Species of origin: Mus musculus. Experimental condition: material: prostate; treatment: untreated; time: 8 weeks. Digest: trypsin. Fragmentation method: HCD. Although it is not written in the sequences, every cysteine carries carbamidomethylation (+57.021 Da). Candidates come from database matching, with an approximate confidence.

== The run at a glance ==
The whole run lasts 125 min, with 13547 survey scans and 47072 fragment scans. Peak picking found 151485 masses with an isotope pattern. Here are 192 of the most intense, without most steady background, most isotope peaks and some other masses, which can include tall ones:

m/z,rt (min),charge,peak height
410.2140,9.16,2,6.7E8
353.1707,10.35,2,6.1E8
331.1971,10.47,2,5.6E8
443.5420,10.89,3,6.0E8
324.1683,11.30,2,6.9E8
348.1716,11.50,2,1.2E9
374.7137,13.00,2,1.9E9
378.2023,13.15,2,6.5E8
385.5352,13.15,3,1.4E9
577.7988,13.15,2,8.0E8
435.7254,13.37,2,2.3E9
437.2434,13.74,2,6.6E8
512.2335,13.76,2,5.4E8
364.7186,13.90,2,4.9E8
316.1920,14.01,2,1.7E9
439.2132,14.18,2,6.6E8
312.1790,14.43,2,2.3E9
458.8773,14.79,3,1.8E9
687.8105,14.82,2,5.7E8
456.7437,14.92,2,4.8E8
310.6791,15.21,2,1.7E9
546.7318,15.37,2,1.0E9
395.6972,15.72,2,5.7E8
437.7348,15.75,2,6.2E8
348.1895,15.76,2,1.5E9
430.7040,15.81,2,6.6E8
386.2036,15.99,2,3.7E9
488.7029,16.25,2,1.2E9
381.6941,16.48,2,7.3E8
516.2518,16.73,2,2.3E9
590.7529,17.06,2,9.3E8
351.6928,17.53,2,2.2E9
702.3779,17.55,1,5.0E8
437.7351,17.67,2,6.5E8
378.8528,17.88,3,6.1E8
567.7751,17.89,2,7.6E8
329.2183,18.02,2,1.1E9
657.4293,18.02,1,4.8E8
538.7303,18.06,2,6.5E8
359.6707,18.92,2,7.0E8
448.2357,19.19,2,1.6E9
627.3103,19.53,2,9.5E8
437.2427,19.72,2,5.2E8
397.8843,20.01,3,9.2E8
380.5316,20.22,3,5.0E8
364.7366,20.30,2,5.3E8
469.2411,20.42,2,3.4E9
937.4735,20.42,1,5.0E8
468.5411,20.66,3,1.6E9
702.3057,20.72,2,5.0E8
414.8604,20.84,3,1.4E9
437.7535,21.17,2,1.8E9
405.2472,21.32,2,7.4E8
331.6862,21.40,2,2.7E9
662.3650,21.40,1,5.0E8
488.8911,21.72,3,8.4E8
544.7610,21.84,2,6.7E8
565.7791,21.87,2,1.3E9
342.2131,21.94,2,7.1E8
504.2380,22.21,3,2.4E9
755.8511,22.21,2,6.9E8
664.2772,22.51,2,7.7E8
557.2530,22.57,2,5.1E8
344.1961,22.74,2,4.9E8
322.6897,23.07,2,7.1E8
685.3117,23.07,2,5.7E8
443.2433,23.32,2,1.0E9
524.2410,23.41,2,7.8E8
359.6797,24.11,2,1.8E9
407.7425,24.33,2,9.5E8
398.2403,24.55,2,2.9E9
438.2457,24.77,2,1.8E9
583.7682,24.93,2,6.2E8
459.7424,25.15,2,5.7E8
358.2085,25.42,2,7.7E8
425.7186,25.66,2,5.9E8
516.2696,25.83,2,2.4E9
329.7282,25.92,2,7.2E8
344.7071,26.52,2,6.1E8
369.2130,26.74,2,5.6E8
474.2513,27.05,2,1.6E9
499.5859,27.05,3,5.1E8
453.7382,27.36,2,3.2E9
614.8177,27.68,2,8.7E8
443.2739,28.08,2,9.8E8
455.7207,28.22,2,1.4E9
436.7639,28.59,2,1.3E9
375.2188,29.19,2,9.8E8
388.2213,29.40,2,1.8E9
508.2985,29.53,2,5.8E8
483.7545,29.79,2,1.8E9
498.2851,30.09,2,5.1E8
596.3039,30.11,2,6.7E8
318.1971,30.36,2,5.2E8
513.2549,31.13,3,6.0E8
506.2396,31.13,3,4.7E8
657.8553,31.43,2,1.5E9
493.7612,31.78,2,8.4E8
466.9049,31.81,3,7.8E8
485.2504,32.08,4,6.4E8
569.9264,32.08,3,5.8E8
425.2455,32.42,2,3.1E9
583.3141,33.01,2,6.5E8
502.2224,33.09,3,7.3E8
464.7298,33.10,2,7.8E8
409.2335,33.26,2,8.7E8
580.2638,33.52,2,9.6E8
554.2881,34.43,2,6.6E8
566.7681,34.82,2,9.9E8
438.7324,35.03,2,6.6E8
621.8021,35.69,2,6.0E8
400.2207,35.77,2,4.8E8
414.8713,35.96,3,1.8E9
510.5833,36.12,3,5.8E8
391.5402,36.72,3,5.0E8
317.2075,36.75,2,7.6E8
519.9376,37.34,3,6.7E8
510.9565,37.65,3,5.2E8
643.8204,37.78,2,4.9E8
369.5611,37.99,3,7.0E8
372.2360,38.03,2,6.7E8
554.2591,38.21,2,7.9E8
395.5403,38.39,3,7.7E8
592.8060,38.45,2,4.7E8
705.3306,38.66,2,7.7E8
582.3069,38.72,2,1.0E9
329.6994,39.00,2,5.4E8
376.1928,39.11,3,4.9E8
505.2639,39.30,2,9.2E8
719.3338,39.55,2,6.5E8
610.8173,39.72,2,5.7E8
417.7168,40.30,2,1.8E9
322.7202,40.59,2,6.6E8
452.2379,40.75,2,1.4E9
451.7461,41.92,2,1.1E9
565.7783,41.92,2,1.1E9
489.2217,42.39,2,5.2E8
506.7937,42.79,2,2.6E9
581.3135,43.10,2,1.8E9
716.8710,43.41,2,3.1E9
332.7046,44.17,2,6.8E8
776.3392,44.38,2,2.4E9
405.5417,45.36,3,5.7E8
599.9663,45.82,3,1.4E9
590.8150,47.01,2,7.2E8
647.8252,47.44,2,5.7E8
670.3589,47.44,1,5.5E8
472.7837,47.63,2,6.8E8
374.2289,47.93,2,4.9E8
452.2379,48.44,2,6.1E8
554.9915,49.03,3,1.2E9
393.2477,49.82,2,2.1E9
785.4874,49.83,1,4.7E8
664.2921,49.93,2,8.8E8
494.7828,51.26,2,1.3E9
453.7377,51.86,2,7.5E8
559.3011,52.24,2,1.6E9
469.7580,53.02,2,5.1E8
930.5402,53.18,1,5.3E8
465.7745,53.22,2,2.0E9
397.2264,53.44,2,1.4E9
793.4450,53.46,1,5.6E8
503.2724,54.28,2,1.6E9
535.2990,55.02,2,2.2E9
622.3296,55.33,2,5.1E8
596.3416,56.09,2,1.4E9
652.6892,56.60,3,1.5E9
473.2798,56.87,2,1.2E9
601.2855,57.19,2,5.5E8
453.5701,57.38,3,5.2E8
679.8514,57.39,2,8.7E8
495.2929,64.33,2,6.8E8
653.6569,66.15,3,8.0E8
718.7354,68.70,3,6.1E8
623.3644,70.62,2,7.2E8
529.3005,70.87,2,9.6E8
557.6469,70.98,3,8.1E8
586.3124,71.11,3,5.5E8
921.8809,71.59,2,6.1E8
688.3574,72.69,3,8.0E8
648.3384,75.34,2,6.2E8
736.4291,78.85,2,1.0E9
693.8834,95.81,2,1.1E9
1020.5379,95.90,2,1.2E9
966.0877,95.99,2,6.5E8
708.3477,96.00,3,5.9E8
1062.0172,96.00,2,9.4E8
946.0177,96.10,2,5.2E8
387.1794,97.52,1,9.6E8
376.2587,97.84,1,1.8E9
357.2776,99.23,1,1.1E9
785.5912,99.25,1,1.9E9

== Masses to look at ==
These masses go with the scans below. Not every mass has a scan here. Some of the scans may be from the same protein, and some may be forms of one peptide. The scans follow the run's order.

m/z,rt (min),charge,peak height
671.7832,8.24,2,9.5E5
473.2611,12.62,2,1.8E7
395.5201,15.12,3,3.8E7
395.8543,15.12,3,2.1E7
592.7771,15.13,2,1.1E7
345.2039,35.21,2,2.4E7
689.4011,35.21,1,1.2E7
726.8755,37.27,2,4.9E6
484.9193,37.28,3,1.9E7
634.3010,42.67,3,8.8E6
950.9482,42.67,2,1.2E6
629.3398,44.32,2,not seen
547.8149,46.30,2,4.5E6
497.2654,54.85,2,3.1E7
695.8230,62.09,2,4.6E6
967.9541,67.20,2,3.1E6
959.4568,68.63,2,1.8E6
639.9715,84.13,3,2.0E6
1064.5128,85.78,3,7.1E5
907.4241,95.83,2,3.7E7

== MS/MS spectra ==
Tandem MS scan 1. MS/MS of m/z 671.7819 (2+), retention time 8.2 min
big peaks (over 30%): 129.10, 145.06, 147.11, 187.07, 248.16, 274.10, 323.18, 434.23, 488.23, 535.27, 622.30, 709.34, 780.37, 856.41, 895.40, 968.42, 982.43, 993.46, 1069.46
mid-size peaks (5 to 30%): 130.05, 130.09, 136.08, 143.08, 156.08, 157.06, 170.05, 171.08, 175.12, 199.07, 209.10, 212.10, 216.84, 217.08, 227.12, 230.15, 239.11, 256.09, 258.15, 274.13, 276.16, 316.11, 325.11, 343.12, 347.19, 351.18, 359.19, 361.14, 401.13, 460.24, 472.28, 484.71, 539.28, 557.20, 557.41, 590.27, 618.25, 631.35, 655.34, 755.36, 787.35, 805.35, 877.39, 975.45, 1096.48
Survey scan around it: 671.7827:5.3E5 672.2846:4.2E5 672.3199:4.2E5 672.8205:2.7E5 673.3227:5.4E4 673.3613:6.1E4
Annotation:
147.11	y(1) +K
276.16	y(2) +E
347.19	y(3) +A
434.23	y(4) +S
535.27	y(5) +T
622.30	y(6) +S
709.34	y(7) +S
780.37	y(8) +A
895.40	y(9) +D
982.43	y(10) +S
1069.46	y(11) +S
145.06	b(2) +SG
274.10	b(3) +E
361.14	b(4) +S
129.10	y(1)-H2O
130.09	y(1)-NH3
258.15	y(2)-H2O
877.39	y(9)-H2O
256.09	b(3)-H2O
343.12	b(4)-H2O
187.07	internal GE
199.07	internal ES-H2O
217.08	internal ES
Top hit: SGESSDASSTSAEK
Confidence in the match: 0.99
Runners-up: n/a
Protein: Scavenger receptor cysteine-rich domain-containing protein DMBT1 (Cdcp3, A0A1L1SUH6)

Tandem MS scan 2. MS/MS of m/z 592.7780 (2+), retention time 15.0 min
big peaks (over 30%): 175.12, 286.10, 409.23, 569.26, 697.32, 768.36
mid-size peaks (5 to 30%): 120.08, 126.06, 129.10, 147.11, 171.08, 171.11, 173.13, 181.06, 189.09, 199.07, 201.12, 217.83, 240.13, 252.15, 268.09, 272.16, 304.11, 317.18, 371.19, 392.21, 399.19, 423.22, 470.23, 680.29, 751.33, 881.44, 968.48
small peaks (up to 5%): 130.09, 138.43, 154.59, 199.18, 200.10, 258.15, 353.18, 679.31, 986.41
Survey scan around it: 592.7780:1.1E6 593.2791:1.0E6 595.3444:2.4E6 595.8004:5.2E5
Annotation:
175.12	y(1) +R
409.23	y(3) +PH
569.26	y(4) +C
697.32	y(5) +Q
768.36	y(6) +A
881.44	y(7) +L
968.48	y(8) +S
304.11	b(3) +ESS
392.21	y(3)-NH3
680.29	y(5)-NH3
751.33	y(6)-NH3
199.07	b(2)-H2O
286.10	b(3)-H2O
399.19	b(4)-H2O
470.23	b(5)-H2O
189.09	a(2)
173.13	internal SL-CO
200.10	internal AQ
201.12	internal SL
Top hit: ESSLAQCPHR
Confidence in the match: 0.99
Runners-up: n/a
Protein: Scavenger receptor cysteine-rich domain-containing protein DMBT1 (Cdcp3, A0A1L1SUH6)

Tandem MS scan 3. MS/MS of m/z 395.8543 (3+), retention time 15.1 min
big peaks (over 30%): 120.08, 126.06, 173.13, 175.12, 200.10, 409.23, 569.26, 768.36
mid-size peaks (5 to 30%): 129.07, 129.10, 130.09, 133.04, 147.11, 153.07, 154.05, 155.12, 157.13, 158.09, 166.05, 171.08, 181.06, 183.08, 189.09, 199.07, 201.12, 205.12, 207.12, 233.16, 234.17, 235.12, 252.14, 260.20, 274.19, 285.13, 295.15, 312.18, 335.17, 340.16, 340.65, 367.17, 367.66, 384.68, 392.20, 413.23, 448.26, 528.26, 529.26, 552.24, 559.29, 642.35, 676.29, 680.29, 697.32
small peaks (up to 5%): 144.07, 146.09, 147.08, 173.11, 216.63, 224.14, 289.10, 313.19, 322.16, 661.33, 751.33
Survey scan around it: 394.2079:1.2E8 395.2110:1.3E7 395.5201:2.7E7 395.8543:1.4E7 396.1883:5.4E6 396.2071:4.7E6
Annotation:
175.12	y(1) +R
312.18	y(2) +H
409.23	y(3) +P
205.12	y(3)++
569.26	y(4) +C
285.13	y(4)++
697.32	y(5) +Q
768.36	y(6) +A
384.68	y(6)++
528.26	y(9)++ +SSL
158.09	y(1)-NH3
295.15	y(2)-NH3
392.20	y(3)-NH3
552.24	y(4)-NH3
680.29	y(5)-NH3
340.65	y(5)-NH3++
751.33	y(6)-NH3
199.07	b(2)-H2O
189.09	a(2)
173.13	internal SL-CO
200.10	internal AQ
201.12	internal SL
207.12	internal PH-CO
235.12	internal PH
289.10	internal QC
313.19	internal LAQ
133.04	C(cam) immonium
Top hit: ESSLAQCPHR at M+1
Confidence in the match: 0.99
Runners-up: n/a
Protein: Scavenger receptor cysteine-rich domain-containing protein DMBT1 (Cdcp3, A0A1L1SUH6)

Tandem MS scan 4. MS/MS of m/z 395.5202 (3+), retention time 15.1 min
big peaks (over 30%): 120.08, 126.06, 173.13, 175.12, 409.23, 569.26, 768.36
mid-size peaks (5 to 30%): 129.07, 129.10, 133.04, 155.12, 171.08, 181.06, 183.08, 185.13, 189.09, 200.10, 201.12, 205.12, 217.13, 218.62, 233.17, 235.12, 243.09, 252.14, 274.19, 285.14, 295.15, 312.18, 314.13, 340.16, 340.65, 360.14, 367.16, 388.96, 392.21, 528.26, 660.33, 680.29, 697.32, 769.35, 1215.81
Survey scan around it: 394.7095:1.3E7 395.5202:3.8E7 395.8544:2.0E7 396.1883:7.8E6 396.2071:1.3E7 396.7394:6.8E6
Same neutral mass as scan 2, in a different charge state and at about the same time. Recurring here: scan 2's y(1), y(3), y(4), y(5) and y(6).
Annotation:
175.12	y(1) +R
312.18	y(2) +H
409.23	y(3) +P
205.12	y(3)++
569.26	y(4) +C
285.14	y(4)++
697.32	y(5) +Q
768.36	y(6) +A
528.26	y(9)++ +SSL
295.15	y(2)-NH3
392.21	y(3)-NH3
680.29	y(5)-NH3
340.65	y(5)-NH3++
189.09	a(2)
173.13	internal SL-CO
200.10	internal AQ
201.12	internal SL
235.12	internal PH
360.14	internal AQC
133.04	C(cam) immonium
Top hit: ESSLAQCPHR
Confidence in the match: 0.99
Runners-up: n/a
Protein: Scavenger receptor cysteine-rich domain-containing protein DMBT1 (Cdcp3, A0A1L1SUH6)

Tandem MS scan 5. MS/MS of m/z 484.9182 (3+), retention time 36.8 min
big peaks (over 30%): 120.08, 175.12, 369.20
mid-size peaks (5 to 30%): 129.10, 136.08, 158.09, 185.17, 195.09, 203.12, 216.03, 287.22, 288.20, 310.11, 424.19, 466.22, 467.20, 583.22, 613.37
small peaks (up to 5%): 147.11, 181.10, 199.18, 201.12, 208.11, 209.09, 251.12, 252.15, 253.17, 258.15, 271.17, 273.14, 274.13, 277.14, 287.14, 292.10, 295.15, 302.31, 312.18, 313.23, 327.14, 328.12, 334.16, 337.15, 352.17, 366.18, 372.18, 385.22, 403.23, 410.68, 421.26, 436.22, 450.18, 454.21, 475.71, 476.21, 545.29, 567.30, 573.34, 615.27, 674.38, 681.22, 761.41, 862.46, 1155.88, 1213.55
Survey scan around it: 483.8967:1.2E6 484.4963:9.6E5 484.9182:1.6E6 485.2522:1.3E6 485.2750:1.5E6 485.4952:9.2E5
Annotation:
175.12	y(1) +R
288.20	y(2) +L
403.23	y(3) +D
573.34	y(5) +GL
674.38	y(6) +T
761.41	y(7) +S
862.46	y(8) +T
158.09	y(1)-NH3
271.17	y(2)-NH3
385.22	y(3)-H2O
208.11	b(2)-H2O
209.09	b(2)-NH3
337.15	b(3)-H2O
436.22	b(4)-H2O
287.14	b(5)-H2O++
366.18	internal EVH
Top hit: QPEVHTSTGLDLR
Confidence in the match: 0.99
Runners-up: n/a
Protein: Scavenger receptor cysteine-rich domain-containing protein DMBT1 (Cdcp3, A0A1L1SUH6)

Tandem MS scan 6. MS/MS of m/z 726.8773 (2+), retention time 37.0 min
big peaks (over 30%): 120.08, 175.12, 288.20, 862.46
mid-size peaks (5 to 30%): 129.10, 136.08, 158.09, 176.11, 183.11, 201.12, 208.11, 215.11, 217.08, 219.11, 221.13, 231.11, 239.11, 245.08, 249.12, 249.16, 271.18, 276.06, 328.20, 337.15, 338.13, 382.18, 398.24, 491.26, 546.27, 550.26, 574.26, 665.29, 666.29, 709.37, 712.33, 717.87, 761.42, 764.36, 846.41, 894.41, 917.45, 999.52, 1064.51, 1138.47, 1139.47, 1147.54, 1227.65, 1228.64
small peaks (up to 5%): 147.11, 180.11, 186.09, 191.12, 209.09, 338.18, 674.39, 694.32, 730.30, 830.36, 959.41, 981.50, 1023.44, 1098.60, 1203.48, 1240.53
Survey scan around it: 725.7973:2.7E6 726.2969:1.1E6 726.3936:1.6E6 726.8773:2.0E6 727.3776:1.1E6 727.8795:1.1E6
The same neutral mass as scan 5, in a different charge state and at about the same time. The peaks in common include that scan's y(1), y(2), y(6), y(7) and y(8).
Annotation:
175.12	y(1) +R
288.20	y(2) +L
674.39	y(6)
761.42	y(7) +S
862.46	y(8) +T
999.52	y(9) +H
1098.60	y(10) +V
1227.65	y(11) +E
158.09	y(1)-NH3
271.18	y(2)-NH3
981.50	y(9)-H2O
491.26	y(9)-H2O++
208.11	b(2)-H2O
209.09	b(2)-NH3
337.15	b(3)-H2O
338.13	b(3)-NH3
574.26	b(5)-NH3
1147.54	b(11)-H2O
717.87	precursor-H2O++
239.11	internal HT
338.18	internal VHT
Top hit: QPEVHTSTGLDLR
Confidence in the match: 0.99
Runners-up: n/a
Protein: Scavenger receptor cysteine-rich domain-containing protein DMBT1 (Cdcp3, A0A1L1SUH6)

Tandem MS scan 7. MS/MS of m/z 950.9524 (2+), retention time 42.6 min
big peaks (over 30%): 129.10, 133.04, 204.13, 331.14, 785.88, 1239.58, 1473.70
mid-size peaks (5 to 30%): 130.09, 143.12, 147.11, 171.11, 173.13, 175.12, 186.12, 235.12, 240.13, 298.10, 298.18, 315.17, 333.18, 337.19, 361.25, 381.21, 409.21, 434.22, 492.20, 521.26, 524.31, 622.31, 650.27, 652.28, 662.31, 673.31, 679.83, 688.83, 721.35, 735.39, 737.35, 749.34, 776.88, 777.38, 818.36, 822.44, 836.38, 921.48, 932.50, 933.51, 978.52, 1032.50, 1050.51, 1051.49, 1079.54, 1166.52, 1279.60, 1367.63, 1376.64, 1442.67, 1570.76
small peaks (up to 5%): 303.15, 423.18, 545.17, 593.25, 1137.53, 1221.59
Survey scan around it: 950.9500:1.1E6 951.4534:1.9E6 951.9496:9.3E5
Annotation:
147.11	y(1) +K
204.13	y(2) +G
333.18	y(3) +E
434.22	y(4) +T
521.26	y(5) +S
622.31	y(6) +T
735.39	y(7) +L
921.48	y(9) +VS
978.52	y(10) +G
1239.58	y(12) +CT
1376.64	y(13) +H
688.83	y(13)++
1473.70	y(14) +P
737.35	y(14)++
1570.76	y(15) +P
785.88	y(15)++
171.11	b(2) +GL
331.14	b(3) +C
662.31	b(6) +PPH
1166.52	b(11)
1279.60	b(12) +L
129.10	y(1)-H2O
130.09	y(1)-NH3
186.12	y(2)-H2O
315.17	y(3)-H2O
1221.59	y(12)-H2O
679.83	y(13)-H2O++
776.88	y(15)-H2O++
777.38	y(15)-NH3++
143.12	a(2)
303.15	a(3)
235.12	internal PH
298.10	internal HC
492.20	internal CPPH
593.25	internal PPHCT
650.27	internal PPHCTG
652.28	internal PHCTGV
133.04	C(cam) immonium
Top hit: GLCPPHCTGVSLTSTEGK
Confidence in the match: 0.99
Runners-up: n/a
Protein: Scavenger receptor cysteine-rich domain-containing protein DMBT1 (Cdcp3, A0A1L1SUH6)

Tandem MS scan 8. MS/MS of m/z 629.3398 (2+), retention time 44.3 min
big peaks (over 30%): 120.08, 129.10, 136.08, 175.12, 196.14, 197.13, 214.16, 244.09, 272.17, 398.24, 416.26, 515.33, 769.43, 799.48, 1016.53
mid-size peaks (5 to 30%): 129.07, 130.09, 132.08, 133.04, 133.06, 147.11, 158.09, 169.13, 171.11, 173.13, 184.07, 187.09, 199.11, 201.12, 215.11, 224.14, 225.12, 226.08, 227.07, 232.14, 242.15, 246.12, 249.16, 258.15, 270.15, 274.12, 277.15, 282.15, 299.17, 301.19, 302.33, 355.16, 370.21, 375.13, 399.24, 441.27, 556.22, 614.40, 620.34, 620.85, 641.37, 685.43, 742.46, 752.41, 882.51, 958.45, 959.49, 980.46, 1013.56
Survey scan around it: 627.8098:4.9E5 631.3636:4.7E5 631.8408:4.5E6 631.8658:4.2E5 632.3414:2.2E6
Annotation:
175.12	y(1) +R
232.14	y(2) +G
416.26	y(4) +AI
515.33	y(5) +V
614.40	y(6) +V
685.43	y(7) +A
742.46	y(8) +G
799.48	y(9) +G
1016.53	y(11) +GC
242.15	b(2) +QL
299.17	b(3) +G
158.09	y(1)-NH3
215.11	y(2)-NH3
399.24	y(4)-NH3
224.14	b(2)-H2O
225.12	b(2)-NH3
282.15	b(3)-NH3
556.22	b(6)-NH3
214.16	a(2)
620.34	precursor-H2O++
129.07	internal GA
171.11	internal LG
133.04	C(cam) immonium
Top hit: QLGCGGAVVAIGR
Confidence in the match: 0.99
Runners-up: n/a
Protein: Scavenger receptor cysteine-rich domain-containing protein DMBT1 (Cdcp3, A0A1L1SUH6)

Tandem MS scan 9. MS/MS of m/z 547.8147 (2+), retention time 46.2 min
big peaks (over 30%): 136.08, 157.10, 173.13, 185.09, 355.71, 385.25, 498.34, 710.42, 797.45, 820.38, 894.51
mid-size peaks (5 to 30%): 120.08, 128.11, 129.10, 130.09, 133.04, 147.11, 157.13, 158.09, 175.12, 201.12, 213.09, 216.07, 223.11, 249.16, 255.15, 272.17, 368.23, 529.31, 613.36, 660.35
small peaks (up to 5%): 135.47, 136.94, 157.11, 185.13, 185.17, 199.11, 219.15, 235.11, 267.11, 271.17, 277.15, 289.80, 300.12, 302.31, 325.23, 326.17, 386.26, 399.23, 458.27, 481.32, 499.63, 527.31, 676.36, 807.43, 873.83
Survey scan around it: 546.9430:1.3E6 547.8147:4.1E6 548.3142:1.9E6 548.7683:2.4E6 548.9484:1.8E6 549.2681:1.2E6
Annotation:
175.12	y(1) +R
385.25	y(3) +PL
498.34	y(4) +L
613.36	y(5) +D
710.42	y(6) +P
355.71	y(6)++
797.45	y(7) +S
399.23	y(7)++
894.51	y(8) +P
201.12	b(2) +VT
807.43	b(8)
157.11	y(1)-H2O
158.09	y(1)-NH3
271.17	y(2)-NH3
368.23	y(3)-NH3
481.32	y(4)-NH3
173.13	a(2)
157.10	internal PS-CO
185.09	internal PS
199.11	internal TP
213.09	internal PD
300.12	internal SPD
326.17	internal PDL
Top hit: VTPSPDLPLR
Confidence in the match: 0.99
Runners-up: n/a
Protein: Scavenger receptor cysteine-rich domain-containing protein DMBT1 (Cdcp3, A0A1L1SUH6)
Probably mixed in: YLCMASVPR (2+, m/z 548.77): y(2) 272.17, b(2) 277.15, y(4) 458.27, y(5) 529.31, y(6) 660.35, y(7) 820.38

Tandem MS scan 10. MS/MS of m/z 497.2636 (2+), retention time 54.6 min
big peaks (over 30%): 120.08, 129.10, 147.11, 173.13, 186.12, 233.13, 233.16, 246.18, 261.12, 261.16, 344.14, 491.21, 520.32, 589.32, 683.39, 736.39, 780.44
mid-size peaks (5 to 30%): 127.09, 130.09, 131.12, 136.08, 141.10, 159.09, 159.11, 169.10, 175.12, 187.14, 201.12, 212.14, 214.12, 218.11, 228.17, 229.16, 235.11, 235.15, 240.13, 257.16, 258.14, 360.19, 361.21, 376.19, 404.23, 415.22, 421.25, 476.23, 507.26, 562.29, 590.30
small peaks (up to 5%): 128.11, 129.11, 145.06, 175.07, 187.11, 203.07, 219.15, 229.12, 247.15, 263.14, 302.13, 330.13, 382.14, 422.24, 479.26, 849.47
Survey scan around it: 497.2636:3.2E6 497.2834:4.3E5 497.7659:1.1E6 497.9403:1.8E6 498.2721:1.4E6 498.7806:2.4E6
Annotation:
147.11	y(1) +K
246.18	y(2) +V
361.21	y(3) +D
476.23	y(4) +D
589.32	y(5) +L
736.39	y(6) +F
849.47	y(7) +I
145.06	b(2) +GS
258.14	b(3) +I
129.10	y(1)-H2O
130.09	y(1)-NH3
228.17	y(2)-H2O
229.16	y(2)-NH3
240.13	b(3)-H2O
330.13	internal DDV
344.14	internal LDD
376.19	internal FLD
491.21	internal FLDD
120.08	F immonium
Top hit: GSIFLDDVK
Confidence in the match: 0.99
Runners-up: n/a
Protein: Scavenger receptor cysteine-rich domain-containing protein DMBT1 (Cdcp3, A0A1L1SUH6)

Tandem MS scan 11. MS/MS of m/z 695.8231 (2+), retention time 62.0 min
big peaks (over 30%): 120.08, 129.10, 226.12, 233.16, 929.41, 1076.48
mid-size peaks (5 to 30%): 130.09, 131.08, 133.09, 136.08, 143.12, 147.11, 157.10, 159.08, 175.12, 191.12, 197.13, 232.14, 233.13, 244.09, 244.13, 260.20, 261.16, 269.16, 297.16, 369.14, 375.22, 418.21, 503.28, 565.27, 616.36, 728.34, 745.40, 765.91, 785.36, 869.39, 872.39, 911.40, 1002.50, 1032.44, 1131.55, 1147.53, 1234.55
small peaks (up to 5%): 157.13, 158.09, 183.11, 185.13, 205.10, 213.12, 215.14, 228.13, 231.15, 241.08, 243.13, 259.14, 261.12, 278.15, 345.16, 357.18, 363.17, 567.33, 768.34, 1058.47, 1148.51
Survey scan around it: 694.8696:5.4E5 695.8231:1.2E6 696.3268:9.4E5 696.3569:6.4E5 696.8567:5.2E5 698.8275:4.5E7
Annotation:
175.12	y(1) +R
232.14	y(2) +G
418.21	y(4) +GE
565.27	y(5) +F
728.34	y(6) +Y
785.36	y(7) +G
872.39	y(8) +S
929.41	y(9) +G
1076.48	y(10) +F
1147.53	y(11) +A
1234.55	y(12) +S
157.10	b(2) +GV
244.13	b(3) +S
158.09	y(1)-NH3
768.34	y(7)-NH3
911.40	y(9)-H2O
1058.47	y(10)-H2O
226.12	b(3)-H2O
297.16	b(4)-H2O
129.10	a(2)
131.08	internal SA-CO
159.08	internal SA
205.10	internal FG
244.09	internal GEG
120.08	F immonium
136.08	Y immonium
Top hit: GVSAFGSGYFGEGR
Confidence in the match: 0.99
Runners-up: n/a
Protein: Scavenger receptor cysteine-rich domain-containing protein DMBT1 (Cdcp3, A0A1L1SUH6)

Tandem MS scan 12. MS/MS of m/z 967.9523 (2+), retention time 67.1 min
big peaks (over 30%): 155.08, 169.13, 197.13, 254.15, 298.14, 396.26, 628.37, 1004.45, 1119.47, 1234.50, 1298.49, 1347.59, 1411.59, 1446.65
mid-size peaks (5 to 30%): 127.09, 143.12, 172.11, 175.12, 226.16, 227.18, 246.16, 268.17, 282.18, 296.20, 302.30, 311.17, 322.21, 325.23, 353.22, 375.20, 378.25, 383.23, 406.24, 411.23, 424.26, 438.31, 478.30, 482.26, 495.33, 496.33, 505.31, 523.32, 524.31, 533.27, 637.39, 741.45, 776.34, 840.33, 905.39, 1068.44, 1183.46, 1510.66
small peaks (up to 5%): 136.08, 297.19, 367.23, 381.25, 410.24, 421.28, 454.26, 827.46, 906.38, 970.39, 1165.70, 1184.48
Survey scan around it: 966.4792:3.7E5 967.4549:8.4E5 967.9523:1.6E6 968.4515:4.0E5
Annotation:
175.12	y(1) +R
246.16	y(2) +A
375.20	y(3) +E
533.27	y(5) +GT
840.33	y(7) +CM(ox)
1068.44	y(9) +VE
1183.46	y(10) +D
1298.49	y(11) +D
1411.59	y(12) +L
1510.66	y(13) +V
424.26	b(5)
523.32	b(6) +V
776.34	y(7)-CH4SO
1004.45	y(9)-CH4SO
1119.47	y(10)-CH4SO
1234.50	y(11)-CH4SO
1347.59	y(12)-CH4SO
1446.65	y(13)-CH4SO
406.24	b(5)-H2O
505.31	b(6)-H2O
143.12	a(2)
396.26	a(5)
495.33	a(6)
254.15	internal GPV
268.17	internal LGP
296.20	internal PVV
353.22	internal GPVV
367.23	internal LGPV
Top hit: GLGPVVLDDVECM(ox)GTEAR at M+1
Confidence in the match: 0.99
Runners-up: n/a
Protein: Scavenger receptor cysteine-rich domain-containing protein DMBT1 (Cdcp3, A0A1L1SUH6)

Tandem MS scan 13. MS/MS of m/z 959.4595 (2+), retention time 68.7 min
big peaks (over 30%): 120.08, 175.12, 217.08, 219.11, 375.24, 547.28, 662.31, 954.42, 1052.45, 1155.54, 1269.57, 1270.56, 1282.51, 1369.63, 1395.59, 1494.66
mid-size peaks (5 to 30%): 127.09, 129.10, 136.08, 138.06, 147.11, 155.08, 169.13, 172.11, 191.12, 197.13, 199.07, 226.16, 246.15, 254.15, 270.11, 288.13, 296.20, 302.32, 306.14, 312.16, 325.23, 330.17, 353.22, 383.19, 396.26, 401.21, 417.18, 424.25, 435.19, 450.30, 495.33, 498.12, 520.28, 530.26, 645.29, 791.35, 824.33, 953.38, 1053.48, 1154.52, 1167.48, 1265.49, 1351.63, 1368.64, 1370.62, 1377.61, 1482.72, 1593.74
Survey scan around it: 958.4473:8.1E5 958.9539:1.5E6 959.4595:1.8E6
Annotation:
175.12	y(1) +R
246.15	y(2) +A
824.33	y(7)
953.38	y(8) +E
1052.45	y(9) +V
1167.48	y(10) +D
1282.51	y(11) +D
1395.59	y(12) +L
1494.66	y(13) +V
1593.74	y(14) +V
424.25	b(5)
1265.49	y(11)-NH3
396.26	a(5)
254.15	internal GPV
296.20	internal PVV
353.22	internal GPVV
Top hit: GLGPVVLDDVECMGTEAR
Confidence in the match: 0.99
Runners-up: n/a
Protein: Scavenger receptor cysteine-rich domain-containing protein DMBT1 (Cdcp3, A0A1L1SUH6)
Probably mixed in: FASEIVDTVYEDGDSIR (2+, m/z 958.45): b(2) 219.11, b(3) 306.14, y(3) 375.24, b(4) 435.19, y(5) 547.28, y(6) 662.31, y(7) 791.35, y(8) 954.42, y(9) 1053.48

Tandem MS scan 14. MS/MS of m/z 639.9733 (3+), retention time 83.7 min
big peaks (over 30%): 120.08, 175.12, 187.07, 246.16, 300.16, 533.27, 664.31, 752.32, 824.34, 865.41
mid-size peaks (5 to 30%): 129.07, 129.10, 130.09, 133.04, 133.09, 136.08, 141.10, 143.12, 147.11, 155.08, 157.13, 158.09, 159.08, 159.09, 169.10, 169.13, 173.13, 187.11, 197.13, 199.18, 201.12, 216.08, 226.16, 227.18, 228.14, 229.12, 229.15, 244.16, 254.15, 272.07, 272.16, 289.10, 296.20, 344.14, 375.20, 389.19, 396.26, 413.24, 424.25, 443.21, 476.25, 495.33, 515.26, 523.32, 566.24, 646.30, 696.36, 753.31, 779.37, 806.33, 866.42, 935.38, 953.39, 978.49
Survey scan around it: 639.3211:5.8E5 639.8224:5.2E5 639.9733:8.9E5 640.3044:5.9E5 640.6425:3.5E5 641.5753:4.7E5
The same neutral mass as scan 13, in a different charge state, but 15 min later. The peaks in common include scan 13's b(5), y(1), y(2), y(7) and y(8).
Annotation:
175.12	y(1) +R
246.16	y(2) +A
375.20	y(3) +E
476.25	y(4) +T
533.27	y(5) +G
664.31	y(6) +M
824.34	y(7) +C
953.39	y(8) +E
228.14	b(3) +GLG
424.25	b(5) +PV
523.32	b(6) +V
158.09	y(1)-NH3
515.26	y(5)-H2O
646.30	y(6)-H2O
806.33	y(7)-H2O
935.38	y(8)-H2O
865.41	y(16)-H2O++
143.12	a(2)
396.26	a(5)
495.33	a(6)
155.08	internal GP
159.08	internal GT
169.13	internal PV-CO
197.13	internal PV
201.12	internal LD-CO
229.12	internal LD
254.15	internal GPV
296.20	internal PVV
344.14	internal LDD
443.21	internal VLDD
133.04	C(cam) immonium
Top hit: GLGPVVLDDVECMGTEAR
Confidence in the match: 0.99
Runners-up: n/a
Protein: Scavenger receptor cysteine-rich domain-containing protein DMBT1 (Cdcp3, A0A1L1SUH6)

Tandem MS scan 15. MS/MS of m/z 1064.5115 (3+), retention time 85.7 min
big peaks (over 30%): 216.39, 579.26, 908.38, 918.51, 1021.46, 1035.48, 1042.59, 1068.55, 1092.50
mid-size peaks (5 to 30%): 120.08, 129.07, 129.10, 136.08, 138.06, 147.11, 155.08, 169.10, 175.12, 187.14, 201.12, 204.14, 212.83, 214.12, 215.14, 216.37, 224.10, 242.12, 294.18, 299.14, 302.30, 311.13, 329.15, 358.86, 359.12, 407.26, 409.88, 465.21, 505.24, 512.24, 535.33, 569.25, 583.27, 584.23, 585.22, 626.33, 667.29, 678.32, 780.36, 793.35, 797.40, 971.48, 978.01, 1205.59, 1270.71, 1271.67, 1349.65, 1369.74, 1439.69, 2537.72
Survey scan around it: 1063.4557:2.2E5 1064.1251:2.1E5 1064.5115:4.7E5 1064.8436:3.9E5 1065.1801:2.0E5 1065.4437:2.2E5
Annotation:
147.11	y(1) +K
204.14	y(2) +G
465.21	y(4) +CT
579.26	y(5) +N
678.32	y(6) +V
793.35	y(7) +D
908.38	y(8) +D
1021.46	y(9) +L
1092.50	y(10) +A
1205.59	y(11) +I
1349.65	y(13) +GS
797.40	b(8)
1068.55	b(11) +SAL
129.10	y(1)-H2O
224.10	y(4)-H2O++
667.29	b(7)-NH3
780.36	b(8)-NH3
242.12	internal PGS
299.14	internal GPGS
329.15	internal DVN
120.08	F immonium
Top hit: QLGCGPALSALPGSSFGPGSGSIALDDVNCTGK at M+1
Confidence in the match: 0.90
Runners-up: n/a
Protein: Scavenger receptor cysteine-rich domain-containing protein DMBT1 (Cdcp3, A0A1L1SUH6)

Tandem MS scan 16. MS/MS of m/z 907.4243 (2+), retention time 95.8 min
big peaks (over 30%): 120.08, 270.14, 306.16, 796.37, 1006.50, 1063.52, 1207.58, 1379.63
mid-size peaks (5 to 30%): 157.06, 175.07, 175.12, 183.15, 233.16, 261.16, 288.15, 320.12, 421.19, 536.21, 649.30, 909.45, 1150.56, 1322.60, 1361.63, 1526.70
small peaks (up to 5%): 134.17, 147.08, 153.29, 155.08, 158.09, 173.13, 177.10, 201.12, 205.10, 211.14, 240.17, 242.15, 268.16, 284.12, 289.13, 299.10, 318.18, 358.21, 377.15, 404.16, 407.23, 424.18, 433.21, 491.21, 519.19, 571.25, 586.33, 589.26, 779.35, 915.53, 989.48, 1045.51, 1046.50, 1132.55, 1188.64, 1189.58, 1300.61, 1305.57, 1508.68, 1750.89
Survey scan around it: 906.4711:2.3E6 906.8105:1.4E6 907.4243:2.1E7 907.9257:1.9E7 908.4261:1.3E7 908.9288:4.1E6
Annotation:
175.12	y(1) +R
306.16	y(2) +M
421.19	y(3) +D
536.21	y(4) +D
649.30	y(5) +L
796.37	y(6) +F
909.45	y(7) +I
1006.50	y(8) +P
1063.52	y(9) +G
1150.56	y(10) +S
1207.58	y(11) +G
1322.60	y(12) +D
1379.63	y(13) +G
1526.70	y(14) +F
175.07	b(2) +SS
288.15	b(3) +L
1508.68	b(15)
158.09	y(1)-NH3
289.13	y(2)-NH3
404.16	y(3)-NH3
519.19	y(4)-NH3
989.48	y(8)-NH3
1045.51	y(9)-H2O
1046.50	y(9)-NH3
1132.55	y(10)-H2O
1305.57	y(12)-NH3
157.06	b(2)-H2O
270.14	b(3)-H2O
589.26	b(6)-H2O
147.08	a(2)
155.08	internal GP
173.13	internal SL-CO
177.10	internal FG-CO
183.15	internal PI-CO
201.12	internal SL
205.10	internal FG
211.14	internal PI
233.16	internal LF-CO
261.16	internal LF
268.16	internal GPI
318.18	internal LFG
320.12	internal FGD
358.21	internal PIF
377.15	internal FGDG
433.21	internal LFGD
491.21	internal FLDD
120.08	F immonium
Top hit: SSLFGDGSGPIFLDDMR
Confidence in the match: 0.99
Runners-up: n/a
Protein: Scavenger receptor cysteine-rich domain-containing protein DMBT1 (Cdcp3, A0A1L1SUH6)

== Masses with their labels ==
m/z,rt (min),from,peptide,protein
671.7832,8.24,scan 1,SGESSDASSTSAEK,Cdcp3
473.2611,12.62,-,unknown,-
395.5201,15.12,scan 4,ESSLAQCPHR,Cdcp3
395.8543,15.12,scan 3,ESSLAQCPHR at M+1,Cdcp3
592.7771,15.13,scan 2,ESSLAQCPHR,Cdcp3
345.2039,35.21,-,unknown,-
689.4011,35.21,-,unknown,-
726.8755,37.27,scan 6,QPEVHTSTGLDLR,Cdcp3
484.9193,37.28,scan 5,QPEVHTSTGLDLR,Cdcp3
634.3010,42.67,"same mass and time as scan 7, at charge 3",GLCPPHCTGVSLTSTEGK,Cdcp3
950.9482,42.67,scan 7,GLCPPHCTGVSLTSTEGK,Cdcp3
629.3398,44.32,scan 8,QLGCGGAVVAIGR,Cdcp3
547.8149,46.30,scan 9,VTPSPDLPLR,Cdcp3
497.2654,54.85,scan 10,GSIFLDDVK,Cdcp3
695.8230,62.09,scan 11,GVSAFGSGYFGEGR,Cdcp3
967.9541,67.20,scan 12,GLGPVVLDDVECM(ox)GTEAR at M+1,Cdcp3
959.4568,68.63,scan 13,GLGPVVLDDVECMGTEAR,Cdcp3
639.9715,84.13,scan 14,GLGPVVLDDVECMGTEAR,Cdcp3
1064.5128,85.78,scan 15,QLGCGPALSALPGSSFGPGSGSIALDDVNCTGK at M+1,Cdcp3
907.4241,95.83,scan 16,SSLFGDGSGPIFLDDMR,Cdcp3

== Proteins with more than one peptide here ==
- Scans 1, 2, 3, 4, 5, 6, 7, 8, 9, 10, 11, 12, 13, 14, 15 and 16: 11 peptides of Scavenger receptor cysteine-rich domain-containing protein DMBT1 (Cdcp3, A0A1L1SUH6). These scans cover residues 1522-1534, 1540-1557, 1605-1617, 1656-1698, 1795-1811, 1909-1931, 2015-2032, 2221-2234 and 2298-2307 of its 2696 residues.